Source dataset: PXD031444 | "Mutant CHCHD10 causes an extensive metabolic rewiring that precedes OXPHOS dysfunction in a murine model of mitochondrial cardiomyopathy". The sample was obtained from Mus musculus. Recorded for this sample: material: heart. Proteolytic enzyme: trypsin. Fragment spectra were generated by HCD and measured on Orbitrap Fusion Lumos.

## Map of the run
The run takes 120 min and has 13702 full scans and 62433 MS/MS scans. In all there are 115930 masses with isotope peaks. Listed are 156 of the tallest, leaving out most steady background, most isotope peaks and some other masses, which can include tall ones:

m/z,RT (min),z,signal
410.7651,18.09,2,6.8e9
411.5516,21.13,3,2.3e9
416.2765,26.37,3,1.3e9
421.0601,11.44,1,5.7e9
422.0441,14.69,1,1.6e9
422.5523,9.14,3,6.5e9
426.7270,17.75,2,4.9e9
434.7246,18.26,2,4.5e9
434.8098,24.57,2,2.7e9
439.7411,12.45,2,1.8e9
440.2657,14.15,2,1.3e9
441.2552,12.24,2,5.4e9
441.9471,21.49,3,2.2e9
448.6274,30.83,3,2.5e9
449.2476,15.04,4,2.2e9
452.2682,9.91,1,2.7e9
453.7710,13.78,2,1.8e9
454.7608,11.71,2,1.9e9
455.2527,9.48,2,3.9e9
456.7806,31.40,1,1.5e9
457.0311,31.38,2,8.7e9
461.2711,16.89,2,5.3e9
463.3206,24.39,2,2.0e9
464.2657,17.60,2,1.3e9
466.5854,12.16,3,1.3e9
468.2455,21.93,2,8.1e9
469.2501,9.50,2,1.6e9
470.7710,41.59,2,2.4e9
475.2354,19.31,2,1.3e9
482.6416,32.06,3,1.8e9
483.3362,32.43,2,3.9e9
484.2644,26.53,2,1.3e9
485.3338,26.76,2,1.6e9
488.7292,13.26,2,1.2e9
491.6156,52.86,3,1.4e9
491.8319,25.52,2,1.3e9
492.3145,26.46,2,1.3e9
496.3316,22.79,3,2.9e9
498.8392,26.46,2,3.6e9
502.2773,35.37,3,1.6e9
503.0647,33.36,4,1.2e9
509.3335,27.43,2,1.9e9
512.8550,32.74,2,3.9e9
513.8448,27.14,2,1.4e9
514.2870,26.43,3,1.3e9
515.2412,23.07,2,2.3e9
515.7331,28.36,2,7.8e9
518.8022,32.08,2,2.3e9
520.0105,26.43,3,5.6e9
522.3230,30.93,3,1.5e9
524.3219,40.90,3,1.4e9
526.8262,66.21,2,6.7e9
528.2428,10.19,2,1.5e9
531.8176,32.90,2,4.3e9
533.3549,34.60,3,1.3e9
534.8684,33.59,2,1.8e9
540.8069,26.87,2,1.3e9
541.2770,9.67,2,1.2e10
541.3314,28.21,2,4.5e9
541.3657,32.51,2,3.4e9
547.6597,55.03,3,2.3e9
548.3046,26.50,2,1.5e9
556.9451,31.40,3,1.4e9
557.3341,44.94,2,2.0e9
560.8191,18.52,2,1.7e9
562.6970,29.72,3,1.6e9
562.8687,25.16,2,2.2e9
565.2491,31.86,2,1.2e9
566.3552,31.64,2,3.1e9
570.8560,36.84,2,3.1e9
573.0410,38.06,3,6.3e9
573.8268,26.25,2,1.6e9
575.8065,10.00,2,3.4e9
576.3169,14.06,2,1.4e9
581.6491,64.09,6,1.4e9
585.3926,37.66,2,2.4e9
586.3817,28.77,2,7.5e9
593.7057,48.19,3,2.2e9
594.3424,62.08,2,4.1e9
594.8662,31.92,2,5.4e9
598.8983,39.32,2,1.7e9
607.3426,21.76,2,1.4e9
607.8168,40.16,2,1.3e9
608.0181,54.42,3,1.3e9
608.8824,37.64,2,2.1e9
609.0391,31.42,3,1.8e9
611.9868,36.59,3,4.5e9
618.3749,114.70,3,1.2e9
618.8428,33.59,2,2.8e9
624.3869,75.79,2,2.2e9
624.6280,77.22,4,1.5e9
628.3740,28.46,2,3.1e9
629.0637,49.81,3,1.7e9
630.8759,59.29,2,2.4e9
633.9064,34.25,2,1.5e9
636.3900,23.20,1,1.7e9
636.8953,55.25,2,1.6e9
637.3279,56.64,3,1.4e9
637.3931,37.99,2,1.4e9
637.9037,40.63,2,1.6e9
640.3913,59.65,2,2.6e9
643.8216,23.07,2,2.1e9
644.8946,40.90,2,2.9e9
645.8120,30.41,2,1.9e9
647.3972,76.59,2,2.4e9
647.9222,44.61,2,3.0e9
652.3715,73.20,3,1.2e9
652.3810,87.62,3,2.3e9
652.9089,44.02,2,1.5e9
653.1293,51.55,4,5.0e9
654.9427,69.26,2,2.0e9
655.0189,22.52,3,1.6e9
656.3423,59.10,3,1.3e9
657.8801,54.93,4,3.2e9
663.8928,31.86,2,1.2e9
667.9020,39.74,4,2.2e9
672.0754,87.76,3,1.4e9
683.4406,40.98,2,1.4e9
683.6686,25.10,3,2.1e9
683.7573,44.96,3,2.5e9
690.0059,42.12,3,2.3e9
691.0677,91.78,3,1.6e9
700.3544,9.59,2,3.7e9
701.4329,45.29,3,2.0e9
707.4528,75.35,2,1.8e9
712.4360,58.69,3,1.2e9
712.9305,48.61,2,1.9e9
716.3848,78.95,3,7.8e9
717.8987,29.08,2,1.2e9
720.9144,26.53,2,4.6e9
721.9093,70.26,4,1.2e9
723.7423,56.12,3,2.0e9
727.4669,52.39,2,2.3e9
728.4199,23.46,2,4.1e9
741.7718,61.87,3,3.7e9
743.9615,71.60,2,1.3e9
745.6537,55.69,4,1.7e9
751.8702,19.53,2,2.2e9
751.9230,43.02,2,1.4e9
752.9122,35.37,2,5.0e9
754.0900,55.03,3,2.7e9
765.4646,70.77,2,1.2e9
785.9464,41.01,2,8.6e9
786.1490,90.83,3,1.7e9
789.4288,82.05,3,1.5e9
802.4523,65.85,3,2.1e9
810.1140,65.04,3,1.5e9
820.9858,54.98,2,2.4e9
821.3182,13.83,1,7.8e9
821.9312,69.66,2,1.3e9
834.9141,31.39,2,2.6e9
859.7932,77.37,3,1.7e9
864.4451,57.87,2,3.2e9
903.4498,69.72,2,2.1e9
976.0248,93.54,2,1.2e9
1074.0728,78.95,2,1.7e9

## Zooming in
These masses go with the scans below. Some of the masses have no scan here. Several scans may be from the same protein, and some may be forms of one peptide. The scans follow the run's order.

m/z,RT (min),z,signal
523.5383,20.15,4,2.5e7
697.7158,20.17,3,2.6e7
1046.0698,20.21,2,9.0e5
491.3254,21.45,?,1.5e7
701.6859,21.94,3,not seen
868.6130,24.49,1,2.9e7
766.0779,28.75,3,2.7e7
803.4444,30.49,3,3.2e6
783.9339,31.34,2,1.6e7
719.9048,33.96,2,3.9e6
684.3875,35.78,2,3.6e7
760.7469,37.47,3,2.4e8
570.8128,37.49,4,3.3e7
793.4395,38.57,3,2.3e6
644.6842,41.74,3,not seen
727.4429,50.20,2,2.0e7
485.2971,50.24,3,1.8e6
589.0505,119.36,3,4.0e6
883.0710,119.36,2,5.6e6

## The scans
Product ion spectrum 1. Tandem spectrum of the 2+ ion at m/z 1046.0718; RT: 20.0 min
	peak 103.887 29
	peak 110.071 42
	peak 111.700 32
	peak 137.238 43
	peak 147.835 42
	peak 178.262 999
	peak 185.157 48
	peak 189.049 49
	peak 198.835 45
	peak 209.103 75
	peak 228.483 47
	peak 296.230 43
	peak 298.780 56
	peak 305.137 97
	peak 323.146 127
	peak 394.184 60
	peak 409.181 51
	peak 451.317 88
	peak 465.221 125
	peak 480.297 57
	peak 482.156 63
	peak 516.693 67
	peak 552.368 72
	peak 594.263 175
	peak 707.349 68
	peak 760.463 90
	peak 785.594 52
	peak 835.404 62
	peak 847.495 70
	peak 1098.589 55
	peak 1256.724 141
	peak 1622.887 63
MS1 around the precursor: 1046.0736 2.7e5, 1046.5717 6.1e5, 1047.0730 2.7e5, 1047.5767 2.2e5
Possible peptides:
  GQHAAEIQPLAQSHATK[TMTpro] (confidence 0.99)
Peak annotations: 594.263 (b6+), 1256.724 (y9+), 323.146 (b3+), 465.221 (b5+), 305.137 (b3-H2O+), 760.463 (y4+), 451.317 (y1+), 209.103 (internal HA), 552.368 (y2+), 847.495 (y5+), 707.349 (b7+), 835.404 (b8+), 394.184 (b4+), 409.181 (internal HAAE), 110.071 (imm H)

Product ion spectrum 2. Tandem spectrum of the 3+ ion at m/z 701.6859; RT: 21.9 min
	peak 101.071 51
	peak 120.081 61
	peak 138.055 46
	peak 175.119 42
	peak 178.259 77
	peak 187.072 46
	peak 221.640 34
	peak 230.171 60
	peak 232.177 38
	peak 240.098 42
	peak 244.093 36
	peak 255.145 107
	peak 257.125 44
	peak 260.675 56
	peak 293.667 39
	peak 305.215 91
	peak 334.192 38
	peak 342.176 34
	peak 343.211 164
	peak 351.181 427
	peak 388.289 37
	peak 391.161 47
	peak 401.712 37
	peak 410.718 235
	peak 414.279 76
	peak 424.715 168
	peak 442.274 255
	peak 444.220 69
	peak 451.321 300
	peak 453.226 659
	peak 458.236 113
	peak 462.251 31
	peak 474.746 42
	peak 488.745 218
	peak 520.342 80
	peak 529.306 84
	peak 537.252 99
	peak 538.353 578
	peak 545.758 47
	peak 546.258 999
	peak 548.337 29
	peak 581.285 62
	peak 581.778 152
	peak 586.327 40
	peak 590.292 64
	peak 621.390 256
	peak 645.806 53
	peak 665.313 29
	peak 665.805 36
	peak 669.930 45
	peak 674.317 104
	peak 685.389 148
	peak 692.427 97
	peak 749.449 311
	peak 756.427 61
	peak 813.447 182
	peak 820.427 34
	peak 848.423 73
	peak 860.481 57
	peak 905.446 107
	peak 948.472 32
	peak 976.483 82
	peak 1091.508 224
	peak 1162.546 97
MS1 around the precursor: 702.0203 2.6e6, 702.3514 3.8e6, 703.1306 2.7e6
Possible peptides:
  [TMTpro]-HSGDFGADAQGAM[Oxidation]SK[TMTpro] (confidence 0.99)
Peak annotations: 546.258 (b8++), 453.226 (b6++), 538.353 (y2+), 351.181 (b4++), 749.449 (y5-CH4SO+), 451.321 (y1+), 621.390 (y3-CH4SO+), 442.274 (b1+), 1091.508 (b8+), 488.745 (b7++), 813.447 (y5+), 424.715 (b5++), 581.778 (b9++), 685.389 (y3+), 905.446 (b6+), 674.317 (b11++), 537.252 (b8-H2O++), 1162.546 (b9+), 692.427 (y4-CH4SO+), 305.215 (whole tag), 529.306 (b2+), 976.483 (b7+), 520.342 (y2-H2O+), 414.279 (a1+), 848.423 (b5+), 444.220 (b6-H2O++), 120.081 (imm F), 756.427 (y4+), 260.675 (y2-H2O++), 645.806 (b10++), 101.071 (imm Q), 391.161 (internal DFGA), 187.072 (internal AD), 257.125 (internal AQG), 586.327 (b3+), 293.667 (b3++), 334.192 (y3-H2O++), 244.093 (internal GAD), 665.805 (b11-NH3++), 342.176 (b4-H2O++), 221.640 (b1++), 820.427 (a5+), 462.251 (y6-H2O++), 665.313 (b11-H2O++)

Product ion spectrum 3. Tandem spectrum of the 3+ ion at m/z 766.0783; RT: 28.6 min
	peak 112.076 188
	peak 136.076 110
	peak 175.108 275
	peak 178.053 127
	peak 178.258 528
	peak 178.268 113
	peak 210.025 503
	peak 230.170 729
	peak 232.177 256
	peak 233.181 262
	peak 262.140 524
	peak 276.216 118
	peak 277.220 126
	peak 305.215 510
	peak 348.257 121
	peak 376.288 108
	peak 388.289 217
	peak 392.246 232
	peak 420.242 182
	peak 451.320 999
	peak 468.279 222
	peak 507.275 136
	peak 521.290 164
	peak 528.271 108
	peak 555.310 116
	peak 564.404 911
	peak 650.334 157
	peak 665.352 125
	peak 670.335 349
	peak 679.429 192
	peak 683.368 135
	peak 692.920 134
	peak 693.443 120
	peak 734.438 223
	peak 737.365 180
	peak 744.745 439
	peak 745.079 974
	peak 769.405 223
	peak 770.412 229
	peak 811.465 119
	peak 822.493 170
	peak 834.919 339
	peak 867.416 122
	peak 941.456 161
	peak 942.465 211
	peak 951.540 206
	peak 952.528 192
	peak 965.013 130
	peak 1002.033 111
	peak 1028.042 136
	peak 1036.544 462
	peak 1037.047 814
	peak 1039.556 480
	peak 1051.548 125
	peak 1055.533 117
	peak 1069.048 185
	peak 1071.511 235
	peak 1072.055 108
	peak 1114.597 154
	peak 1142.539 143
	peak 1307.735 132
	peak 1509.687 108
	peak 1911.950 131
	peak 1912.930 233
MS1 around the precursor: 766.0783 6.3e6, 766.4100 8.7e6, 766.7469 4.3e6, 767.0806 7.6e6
Possible peptides:
  [TMTpro]-SEEDM[Oxidation]K[TMTpro]GSEDLK[TMTpro] (confidence 0.99)
Peak annotations: 451.320 (y1+), 745.079 (precursor-CH4SO+++ M+1), 564.404 (y2+), 305.215 (whole tag), 744.745 (precursor-CH4SO+++), 392.246 (b1+), 952.528 (y6+), 679.429 (y3+), 521.290 (b2+), 650.334 (b3+), 692.920 (y7++)

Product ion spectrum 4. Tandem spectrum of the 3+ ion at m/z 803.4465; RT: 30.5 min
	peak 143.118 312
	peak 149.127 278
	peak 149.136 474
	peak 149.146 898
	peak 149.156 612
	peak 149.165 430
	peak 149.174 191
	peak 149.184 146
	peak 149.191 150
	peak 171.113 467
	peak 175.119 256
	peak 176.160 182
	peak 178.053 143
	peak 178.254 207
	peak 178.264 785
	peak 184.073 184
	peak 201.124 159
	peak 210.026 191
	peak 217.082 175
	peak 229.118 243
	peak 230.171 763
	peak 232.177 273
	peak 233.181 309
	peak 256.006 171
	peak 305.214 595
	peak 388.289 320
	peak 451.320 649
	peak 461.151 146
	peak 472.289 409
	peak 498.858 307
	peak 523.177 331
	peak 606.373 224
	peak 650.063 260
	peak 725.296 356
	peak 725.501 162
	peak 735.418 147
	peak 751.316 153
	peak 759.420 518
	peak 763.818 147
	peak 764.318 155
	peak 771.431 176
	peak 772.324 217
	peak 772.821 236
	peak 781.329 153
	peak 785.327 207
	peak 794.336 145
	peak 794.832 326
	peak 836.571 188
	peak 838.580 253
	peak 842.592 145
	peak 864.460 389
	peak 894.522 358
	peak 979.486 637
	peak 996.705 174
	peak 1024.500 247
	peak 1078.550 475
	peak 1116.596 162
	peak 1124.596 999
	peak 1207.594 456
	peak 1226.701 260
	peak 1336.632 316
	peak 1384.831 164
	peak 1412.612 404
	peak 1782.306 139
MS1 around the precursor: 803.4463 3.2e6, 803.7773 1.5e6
Possible peptides:
  SEEDMK[TMTpro]GSEDLK[TMTpro]K[TMTpro] (confidence 0.55)
Peak annotations: 451.320 (y1+), 305.214 (whole tag), 1412.612 (b10+), 498.858 (y3++), 1024.500 (b6+), 217.082 (b2+), 996.705 (y3+), 1384.831 (y7+), 461.151 (b4+)

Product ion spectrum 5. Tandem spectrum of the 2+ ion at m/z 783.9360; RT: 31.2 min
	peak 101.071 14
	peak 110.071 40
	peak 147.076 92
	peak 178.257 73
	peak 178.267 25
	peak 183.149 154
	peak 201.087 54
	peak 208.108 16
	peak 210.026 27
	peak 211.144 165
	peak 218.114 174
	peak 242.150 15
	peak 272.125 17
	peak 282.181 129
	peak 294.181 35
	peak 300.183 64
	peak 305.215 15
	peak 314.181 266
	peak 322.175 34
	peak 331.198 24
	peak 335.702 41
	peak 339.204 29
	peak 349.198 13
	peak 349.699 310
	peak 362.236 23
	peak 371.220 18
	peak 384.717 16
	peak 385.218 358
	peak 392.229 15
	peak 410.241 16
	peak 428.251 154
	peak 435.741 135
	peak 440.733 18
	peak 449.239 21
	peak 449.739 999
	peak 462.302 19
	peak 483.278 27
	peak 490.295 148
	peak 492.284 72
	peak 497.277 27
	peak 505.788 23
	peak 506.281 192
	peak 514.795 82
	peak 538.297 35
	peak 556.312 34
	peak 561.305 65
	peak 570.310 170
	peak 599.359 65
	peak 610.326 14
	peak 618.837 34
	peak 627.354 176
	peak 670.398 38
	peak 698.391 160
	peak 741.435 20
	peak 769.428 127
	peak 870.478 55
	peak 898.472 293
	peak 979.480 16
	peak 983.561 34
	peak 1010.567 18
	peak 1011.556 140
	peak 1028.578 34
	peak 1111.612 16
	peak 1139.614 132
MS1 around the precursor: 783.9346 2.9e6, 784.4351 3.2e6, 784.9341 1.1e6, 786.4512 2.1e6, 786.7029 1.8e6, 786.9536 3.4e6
Possible peptides:
  [TMTpro]-GQHAAEIQPLAQ (confidence 0.99)
Peak annotations: 449.739 (b6++), 898.472 (b6+), 506.281 (b7++), 627.354 (b3+), 218.114 (y2+), 570.310 (b8++), 211.144 (internal PL), 698.391 (b4+), 428.251 (y4+), 183.149 (internal PL-CO), 490.295 (b2+), 1011.556 (b7+), 1139.614 (b8+), 282.181 (internal PLA), 769.428 (b5+), 147.076 (y1+), 599.359 (a3+), 561.305 (b8-H2O++), 870.478 (a6+), 201.087 (y2-NH3+), 110.071 (imm H), 670.398 (a4+), 618.837 (b9++), 983.561 (a7+), 556.312 (y5+), 339.204 (internal IQP), 497.277 (b7-H2O++), 331.198 (y3+), 362.236 (b1+), 741.435 (a5+), 462.302 (a2+), 440.733 (b6-H2O++), 272.125 (internal AAE), 410.241 (y4-H2O+), 1111.612 (a8+), 242.150 (internal IQ), 305.215 (whole tag), 101.071 (imm Q), 610.326 (b3-NH3+)

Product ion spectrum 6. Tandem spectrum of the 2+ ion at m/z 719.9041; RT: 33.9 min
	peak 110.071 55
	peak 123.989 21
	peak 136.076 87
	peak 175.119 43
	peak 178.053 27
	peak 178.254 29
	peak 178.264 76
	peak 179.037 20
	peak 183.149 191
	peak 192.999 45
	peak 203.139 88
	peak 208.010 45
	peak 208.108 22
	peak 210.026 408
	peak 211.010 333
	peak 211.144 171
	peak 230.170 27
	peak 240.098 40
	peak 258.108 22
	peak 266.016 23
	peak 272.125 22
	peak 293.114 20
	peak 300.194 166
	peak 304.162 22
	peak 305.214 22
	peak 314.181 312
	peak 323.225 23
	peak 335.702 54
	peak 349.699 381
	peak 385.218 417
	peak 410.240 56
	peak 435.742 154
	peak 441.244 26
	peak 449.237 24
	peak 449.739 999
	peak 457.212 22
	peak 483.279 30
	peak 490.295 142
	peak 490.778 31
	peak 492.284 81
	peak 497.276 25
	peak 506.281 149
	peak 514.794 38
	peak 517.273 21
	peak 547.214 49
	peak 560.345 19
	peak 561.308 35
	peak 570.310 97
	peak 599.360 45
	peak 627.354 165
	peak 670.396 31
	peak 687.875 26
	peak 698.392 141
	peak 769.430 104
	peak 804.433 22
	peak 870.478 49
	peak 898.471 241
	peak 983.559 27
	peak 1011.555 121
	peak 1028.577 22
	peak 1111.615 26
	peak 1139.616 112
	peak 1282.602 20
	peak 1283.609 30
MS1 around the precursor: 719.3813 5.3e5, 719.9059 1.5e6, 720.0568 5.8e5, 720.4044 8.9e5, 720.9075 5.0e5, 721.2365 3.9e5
Against scan 5, this peptide measures about 128.06 Da lighter. Recurring here: that scan's b4+, b5+, b6+, b6++, b7+, b7++, b8+ and b8++. Moved by the same mass: scan 5's y3+ to 203.139 (y2+ here), y4+ to 300.194 (y3+ here).
Possible peptides:
  [TMTpro]-GQHAAEIQPLA (confidence 0.99)
Peak annotations: 449.739 (b6++), 385.218 (b5++), 898.471 (b6+), 183.149 (internal PL-CO), 211.144 (internal PL), 300.194 (y3+), 627.354 (b3+), 506.281 (b7++), 490.295 (b2+), 698.392 (b4+), 1011.555 (b7+), 1139.616 (b8+), 769.430 (b5+), 570.310 (b8++), 203.139 (y2+), 410.240 (y4-H2O+), 110.071 (imm H), 870.478 (a6+), 599.360 (a3+), 561.308 (b8-H2O++), 670.396 (a4+), 983.559 (a7+), 1111.615 (a8+), 497.276 (b7-H2O++), 272.125 (internal AAE), 305.214 (whole tag)

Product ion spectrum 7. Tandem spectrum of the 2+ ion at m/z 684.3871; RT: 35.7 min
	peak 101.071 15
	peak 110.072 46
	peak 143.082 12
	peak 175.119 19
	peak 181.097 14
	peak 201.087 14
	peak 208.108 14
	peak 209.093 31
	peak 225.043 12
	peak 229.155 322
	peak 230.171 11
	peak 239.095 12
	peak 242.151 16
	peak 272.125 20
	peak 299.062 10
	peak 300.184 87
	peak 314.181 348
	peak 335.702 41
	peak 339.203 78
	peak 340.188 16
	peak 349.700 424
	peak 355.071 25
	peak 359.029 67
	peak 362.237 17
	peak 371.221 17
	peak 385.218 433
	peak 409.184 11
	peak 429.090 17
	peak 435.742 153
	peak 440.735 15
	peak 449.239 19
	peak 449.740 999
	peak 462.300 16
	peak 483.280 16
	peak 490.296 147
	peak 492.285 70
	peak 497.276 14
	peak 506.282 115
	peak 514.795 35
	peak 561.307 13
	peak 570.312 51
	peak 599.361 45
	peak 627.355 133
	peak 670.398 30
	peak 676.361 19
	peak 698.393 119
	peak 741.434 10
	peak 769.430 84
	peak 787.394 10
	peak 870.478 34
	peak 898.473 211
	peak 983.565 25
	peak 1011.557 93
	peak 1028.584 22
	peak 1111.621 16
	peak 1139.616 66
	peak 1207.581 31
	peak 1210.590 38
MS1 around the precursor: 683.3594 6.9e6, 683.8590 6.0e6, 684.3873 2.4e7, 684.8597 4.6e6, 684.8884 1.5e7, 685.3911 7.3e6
Against scan 6, this peptide measures about 71.03 Da lighter. Shared peaks include that scan's b5+, b5++, b6+, b6++, b7+, b7++, b8+ and b8++. Shifted by that mass: scan 6's y3+ to 229.155 (y2+ here).
Possible peptides:
  [TMTpro]-GQHAAEIQPL (confidence 0.99)
Peak annotations: 449.740 (b6++), 385.218 (b5++), 229.155 (y2+), 898.473 (b6+), 490.296 (b2+), 627.355 (b3+), 698.393 (b4+), 506.282 (b7++), 1011.557 (b7+), 769.430 (b5+), 339.203 (y3-H2O+), 1139.616 (b8+), 570.312 (b8++), 110.072 (imm H), 599.361 (a3+), 870.478 (a6+), 670.398 (a4+), 983.565 (a7+), 272.125 (internal AAE), 362.237 (b1+), 242.151 (internal IQ), 462.300 (a2+), 340.188 (y3-NH3+), 1111.621 (a8+), 440.735 (b6-H2O++), 101.071 (imm Q), 497.276 (b7-H2O++), 201.087 (internal AE), 561.307 (b8-H2O++), 143.082 (internal AA), 409.184 (internal HAAE), 741.434 (a5+)

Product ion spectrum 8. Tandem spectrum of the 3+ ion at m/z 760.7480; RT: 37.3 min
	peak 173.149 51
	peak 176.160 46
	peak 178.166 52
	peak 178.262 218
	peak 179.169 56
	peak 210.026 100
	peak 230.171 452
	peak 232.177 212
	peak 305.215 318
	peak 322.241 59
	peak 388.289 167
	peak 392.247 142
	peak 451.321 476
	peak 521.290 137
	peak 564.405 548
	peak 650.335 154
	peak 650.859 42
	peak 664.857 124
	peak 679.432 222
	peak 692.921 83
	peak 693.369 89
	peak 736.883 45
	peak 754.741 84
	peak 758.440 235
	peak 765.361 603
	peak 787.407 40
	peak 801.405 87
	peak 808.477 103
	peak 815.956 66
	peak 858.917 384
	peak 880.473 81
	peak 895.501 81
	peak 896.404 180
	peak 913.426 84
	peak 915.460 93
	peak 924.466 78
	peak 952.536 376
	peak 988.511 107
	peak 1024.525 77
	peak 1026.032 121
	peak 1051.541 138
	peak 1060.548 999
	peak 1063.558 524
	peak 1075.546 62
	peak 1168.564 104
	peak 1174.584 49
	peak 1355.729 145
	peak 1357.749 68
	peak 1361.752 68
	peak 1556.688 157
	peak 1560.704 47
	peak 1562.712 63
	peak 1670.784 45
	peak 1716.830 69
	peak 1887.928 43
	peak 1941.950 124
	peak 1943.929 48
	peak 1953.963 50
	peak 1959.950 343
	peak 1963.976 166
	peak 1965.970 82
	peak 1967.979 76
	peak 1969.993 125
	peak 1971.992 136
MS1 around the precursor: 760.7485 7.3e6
Against scan 3, this peptide measures about 15.99 Da lighter. Shared peaks include that scan's b1+, b2+, b3+, y1+, y2+, y3+, y6+ and y7++.
Possible peptides:
  [TMTpro]-SEEDMK[TMTpro]GSEDLK[TMTpro] (confidence 0.99)
Peak annotations: 765.361 (b4+), 564.405 (y2+), 451.321 (y1+), 858.917 (b10++), 952.536 (y6+), 305.215 (whole tag), 758.440 (y8++), 679.432 (y3+), 896.404 (b5+), 650.335 (b3+), 392.247 (b1+), 521.290 (b2+), 664.857 (b6++), 808.477 (y4+), 915.460 (b11++), 693.369 (b7++), 801.405 (b9++), 754.741 (precursor-H2O+++), 692.921 (y7++), 895.501 (y5+), 880.473 (y10++), 1716.830 (b10+), 815.956 (y9++), 736.883 (b8++)

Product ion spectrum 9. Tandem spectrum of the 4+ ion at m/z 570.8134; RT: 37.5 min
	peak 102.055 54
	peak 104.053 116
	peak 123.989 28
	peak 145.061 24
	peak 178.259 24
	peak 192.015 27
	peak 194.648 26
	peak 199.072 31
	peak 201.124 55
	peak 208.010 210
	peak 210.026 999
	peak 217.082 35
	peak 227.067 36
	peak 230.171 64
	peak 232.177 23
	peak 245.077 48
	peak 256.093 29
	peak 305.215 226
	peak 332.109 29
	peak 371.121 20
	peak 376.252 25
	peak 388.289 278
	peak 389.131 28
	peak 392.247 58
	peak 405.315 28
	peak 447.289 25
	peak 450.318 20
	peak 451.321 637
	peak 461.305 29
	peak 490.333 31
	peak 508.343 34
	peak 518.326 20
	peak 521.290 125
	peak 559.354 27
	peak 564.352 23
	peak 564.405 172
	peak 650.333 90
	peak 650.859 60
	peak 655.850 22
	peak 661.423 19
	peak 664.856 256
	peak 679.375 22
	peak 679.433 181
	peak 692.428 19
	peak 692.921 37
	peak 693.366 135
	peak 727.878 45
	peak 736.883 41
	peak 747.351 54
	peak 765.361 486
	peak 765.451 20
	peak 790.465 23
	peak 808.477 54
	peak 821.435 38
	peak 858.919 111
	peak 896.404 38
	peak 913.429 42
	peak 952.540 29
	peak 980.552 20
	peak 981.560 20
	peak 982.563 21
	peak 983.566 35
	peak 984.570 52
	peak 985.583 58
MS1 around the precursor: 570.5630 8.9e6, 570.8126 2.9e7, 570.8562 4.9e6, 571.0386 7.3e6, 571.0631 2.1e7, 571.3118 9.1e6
Same neutral mass as scan 8, in a different charge state and at about the same time. Shared peaks include that scan's b7++, b8++, b10++, y1+, y2+, y3+, y4+ and y7++.
Possible peptides:
  [TMTpro]-SEEDMK[TMTpro]GSEDLK[TMTpro] (confidence 0.99)
Peak annotations: 451.321 (y1+), 765.361 (b4+), 664.856 (b6++), 305.215 (whole tag), 679.433 (y3+), 564.405 (y2+), 693.366 (b7++), 521.290 (b2+), 104.053 (imm M), 858.919 (b10++), 650.333 (b3+), 392.247 (b1+), 808.477 (y4+), 747.351 (b4-H2O+), 102.055 (imm E), 245.077 (internal ED), 727.878 (b8-H2O++), 736.883 (b8++), 896.404 (b5+), 692.921 (y7++), 227.067 (internal ED-H2O), 217.082 (internal SE), 199.072 (internal SE-H2O), 490.333 (internal K[TMTpro]G), 332.109 (internal SED), 389.131 (internal GSED), 145.061 (internal GS), 790.465 (y4-H2O+), 564.352 (internal MK[TMTpro]), 655.850 (b6-H2O++), 679.375 (internal DMK[TMTpro]), 661.423 (y3-H2O+)

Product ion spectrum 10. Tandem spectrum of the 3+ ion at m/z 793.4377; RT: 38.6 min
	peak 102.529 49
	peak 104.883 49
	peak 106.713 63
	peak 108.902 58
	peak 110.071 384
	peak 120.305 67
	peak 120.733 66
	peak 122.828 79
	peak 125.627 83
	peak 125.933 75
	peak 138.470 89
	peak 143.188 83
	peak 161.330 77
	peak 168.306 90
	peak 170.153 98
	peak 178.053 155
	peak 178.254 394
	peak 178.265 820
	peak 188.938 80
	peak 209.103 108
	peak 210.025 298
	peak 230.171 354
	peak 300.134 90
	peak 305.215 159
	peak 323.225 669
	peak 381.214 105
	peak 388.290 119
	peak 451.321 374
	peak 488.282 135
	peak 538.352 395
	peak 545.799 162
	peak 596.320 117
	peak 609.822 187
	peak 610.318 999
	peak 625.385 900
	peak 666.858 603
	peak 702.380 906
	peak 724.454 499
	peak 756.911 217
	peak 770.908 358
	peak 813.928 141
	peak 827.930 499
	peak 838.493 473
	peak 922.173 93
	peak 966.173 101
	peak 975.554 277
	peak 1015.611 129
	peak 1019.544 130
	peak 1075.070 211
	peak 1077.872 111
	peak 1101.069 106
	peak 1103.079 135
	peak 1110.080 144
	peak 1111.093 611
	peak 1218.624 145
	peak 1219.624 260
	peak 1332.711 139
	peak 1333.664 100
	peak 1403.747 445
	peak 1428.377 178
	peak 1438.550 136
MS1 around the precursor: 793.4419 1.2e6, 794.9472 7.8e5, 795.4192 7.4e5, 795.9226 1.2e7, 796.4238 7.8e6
Possible peptides: no confident match

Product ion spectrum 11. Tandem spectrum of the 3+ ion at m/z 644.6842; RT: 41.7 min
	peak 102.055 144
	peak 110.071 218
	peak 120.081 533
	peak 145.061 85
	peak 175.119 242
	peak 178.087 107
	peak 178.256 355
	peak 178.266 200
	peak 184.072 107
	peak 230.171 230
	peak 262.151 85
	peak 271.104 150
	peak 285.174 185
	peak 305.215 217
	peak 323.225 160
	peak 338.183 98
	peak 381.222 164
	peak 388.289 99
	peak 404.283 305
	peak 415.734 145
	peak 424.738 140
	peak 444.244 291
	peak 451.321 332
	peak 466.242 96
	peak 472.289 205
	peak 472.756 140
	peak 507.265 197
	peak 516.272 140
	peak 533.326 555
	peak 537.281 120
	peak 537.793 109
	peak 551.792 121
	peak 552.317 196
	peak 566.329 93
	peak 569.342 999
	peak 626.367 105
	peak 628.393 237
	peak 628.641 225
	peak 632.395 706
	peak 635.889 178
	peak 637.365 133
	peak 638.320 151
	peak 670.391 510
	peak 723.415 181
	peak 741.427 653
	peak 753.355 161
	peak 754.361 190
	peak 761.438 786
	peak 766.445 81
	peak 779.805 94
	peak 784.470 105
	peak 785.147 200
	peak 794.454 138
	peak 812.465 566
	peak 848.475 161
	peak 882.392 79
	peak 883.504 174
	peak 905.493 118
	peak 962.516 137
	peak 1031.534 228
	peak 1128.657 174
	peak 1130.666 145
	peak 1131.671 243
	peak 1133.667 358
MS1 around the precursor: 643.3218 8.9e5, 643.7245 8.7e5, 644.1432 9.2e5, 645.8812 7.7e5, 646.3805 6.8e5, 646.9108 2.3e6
Possible peptides:
  [TMTpro]-VEVESGGSAAATPPLSR (confidence 0.99)
Peak annotations: 569.342 (y5+), 761.438 (b4+), 632.395 (b3+), 741.427 (y7+), 812.465 (y8+), 533.326 (b2+), 670.391 (y6+), 404.283 (b1+), 175.119 (y1+), 1031.534 (b8-H2O+), 305.215 (whole tag), 472.289 (y4+), 552.317 (y5-NH3+), 285.174 (y5++), 723.415 (y7-H2O+), 883.504 (y9+), 848.475 (b5+), 102.055 (imm E), 794.454 (y8-H2O+), 962.516 (b7+), 905.493 (b6+), 145.061 (internal SG), 262.151 (y2+)

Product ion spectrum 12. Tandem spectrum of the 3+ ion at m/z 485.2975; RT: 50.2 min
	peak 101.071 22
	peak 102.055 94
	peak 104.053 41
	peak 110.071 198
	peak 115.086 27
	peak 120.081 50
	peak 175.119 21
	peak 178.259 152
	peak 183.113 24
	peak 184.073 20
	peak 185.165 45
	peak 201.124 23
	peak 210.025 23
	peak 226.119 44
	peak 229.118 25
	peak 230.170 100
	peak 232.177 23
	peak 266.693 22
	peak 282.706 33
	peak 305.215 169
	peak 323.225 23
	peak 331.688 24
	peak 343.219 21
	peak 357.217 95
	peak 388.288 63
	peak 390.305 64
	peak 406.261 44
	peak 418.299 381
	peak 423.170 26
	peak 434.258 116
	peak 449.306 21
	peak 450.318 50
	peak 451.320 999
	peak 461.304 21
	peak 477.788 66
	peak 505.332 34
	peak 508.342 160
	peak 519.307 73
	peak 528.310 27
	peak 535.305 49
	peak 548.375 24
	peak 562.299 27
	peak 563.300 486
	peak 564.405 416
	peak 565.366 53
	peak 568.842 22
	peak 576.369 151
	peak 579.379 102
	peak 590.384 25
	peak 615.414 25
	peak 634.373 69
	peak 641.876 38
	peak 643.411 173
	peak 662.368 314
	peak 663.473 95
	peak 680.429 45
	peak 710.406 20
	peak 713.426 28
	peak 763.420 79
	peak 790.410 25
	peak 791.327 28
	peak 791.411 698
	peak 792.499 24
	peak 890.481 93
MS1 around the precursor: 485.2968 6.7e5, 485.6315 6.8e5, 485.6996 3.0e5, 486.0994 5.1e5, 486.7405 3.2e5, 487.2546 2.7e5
Possible peptides:
  [TMTpro]-EEVEVLK[TMTpro] (confidence 0.95)
Peak annotations: 451.320 (y1+), 791.411 (b4+), 563.300 (b2+), 564.405 (y2+), 662.368 (b3+), 305.215 (whole tag), 434.258 (b1+), 663.473 (y3+), 102.055 (imm E), 890.481 (b5+), 763.420 (a4+), 634.373 (a3+), 535.305 (a2+), 406.261 (a1+), 282.706 (y2++), 229.118 (internal EV), 201.124 (internal EV-CO)

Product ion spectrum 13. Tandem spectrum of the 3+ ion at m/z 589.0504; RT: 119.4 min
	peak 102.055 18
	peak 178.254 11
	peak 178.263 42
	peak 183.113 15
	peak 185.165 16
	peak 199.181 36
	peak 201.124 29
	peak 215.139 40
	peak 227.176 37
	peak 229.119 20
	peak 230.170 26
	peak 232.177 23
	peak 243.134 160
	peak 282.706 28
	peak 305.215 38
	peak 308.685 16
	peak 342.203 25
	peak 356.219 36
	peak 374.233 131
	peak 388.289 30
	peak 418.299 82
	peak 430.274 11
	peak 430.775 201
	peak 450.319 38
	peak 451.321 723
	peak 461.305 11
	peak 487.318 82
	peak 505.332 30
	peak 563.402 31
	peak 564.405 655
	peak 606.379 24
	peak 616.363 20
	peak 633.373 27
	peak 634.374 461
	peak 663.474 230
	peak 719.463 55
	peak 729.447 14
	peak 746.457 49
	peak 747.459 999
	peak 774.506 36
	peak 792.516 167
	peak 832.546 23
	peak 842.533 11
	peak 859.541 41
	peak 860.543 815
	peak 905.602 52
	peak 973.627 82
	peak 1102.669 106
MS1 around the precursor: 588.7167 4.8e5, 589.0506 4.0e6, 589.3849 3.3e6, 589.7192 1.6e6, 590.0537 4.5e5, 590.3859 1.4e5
Possible peptides:
  [TMTpro]-ISEIIIEVLK[TMTpro] (confidence 0.99)
Peak annotations: 747.459 (b4+), 860.543 (b5+), 451.321 (y1+), 564.405 (y2+), 634.374 (b3+), 663.474 (y3+), 792.516 (y4+), 243.134 (internal EI), 1102.669 (b7+), 487.318 (b2-H2O+), 418.299 (b1+), 973.627 (b6+), 719.463 (a4+), 905.602 (y5+), 215.139 (internal EI-CO), 305.215 (whole tag), 227.176 (internal II), 774.506 (y4-H2O+), 356.219 (internal EII), 199.181 (internal II-CO), 505.332 (b2+), 201.124 (internal EV-CO), 282.706 (y2++), 342.203 (internal IEV), 606.379 (a3+), 832.546 (a5+), 229.119 (internal EV), 616.363 (b3-H2O+), 102.055 (imm E), 729.447 (b4-H2O+), 842.533 (b5-H2O+)

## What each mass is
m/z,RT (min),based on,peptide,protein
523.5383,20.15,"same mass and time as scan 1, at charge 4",GQHAAEIQPLAQSHATK[TMTpro],Mb
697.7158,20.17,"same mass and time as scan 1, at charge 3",GQHAAEIQPLAQSHATK[TMTpro],Mb
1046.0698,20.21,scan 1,GQHAAEIQPLAQSHATK[TMTpro],Mb
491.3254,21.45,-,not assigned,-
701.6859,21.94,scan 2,[TMTpro]-HSGDFGADAQGAM[Oxidation]SK[TMTpro],Mb
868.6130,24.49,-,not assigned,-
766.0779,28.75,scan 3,[TMTpro]-SEEDM[Oxidation]K[TMTpro]GSEDLK[TMTpro],Mb
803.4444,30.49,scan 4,SEEDMK[TMTpro]GSEDLK[TMTpro]K[TMTpro] (uncertain),"Mb, if the peptide is right"
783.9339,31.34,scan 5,[TMTpro]-GQHAAEIQPLAQ,Mb
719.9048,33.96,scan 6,[TMTpro]-GQHAAEIQPLA,Mb
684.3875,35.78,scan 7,[TMTpro]-GQHAAEIQPL,Mb
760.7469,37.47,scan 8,[TMTpro]-SEEDMK[TMTpro]GSEDLK[TMTpro],Mb
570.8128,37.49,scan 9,[TMTpro]-SEEDMK[TMTpro]GSEDLK[TMTpro],Mb
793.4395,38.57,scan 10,not assigned,-
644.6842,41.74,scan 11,[TMTpro]-VEVESGGSAAATPPLSR,Tsc22d4
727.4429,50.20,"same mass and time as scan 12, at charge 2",[TMTpro]-EEVEVLK[TMTpro],Tsc22d4 (or a close relative)
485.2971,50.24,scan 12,[TMTpro]-EEVEVLK[TMTpro],Tsc22d4 (or a close relative)
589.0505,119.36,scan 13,[TMTpro]-ISEIIIEVLK[TMTpro],Mb
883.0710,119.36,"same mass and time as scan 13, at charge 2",[TMTpro]-ISEIIIEVLK[TMTpro],Mb

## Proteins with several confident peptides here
- Scans 1, 2, 3, 5, 6, 7, 8, 9 and 13: 7 peptides of Myoglobin (Mb, P04247). These scans cover residues 52-63, 81-97, 108-117 and 120-134 of its 154 residues. Scan 4 may belong here too.
- Scans 11 and 12: 2 peptides of TSC22 domain family protein 4 (Tsc22d4, Q9EQN3). These scans cover residues 212-228 and 331-337 of its 387 residues. 1 of the peptides could also come from a close relative.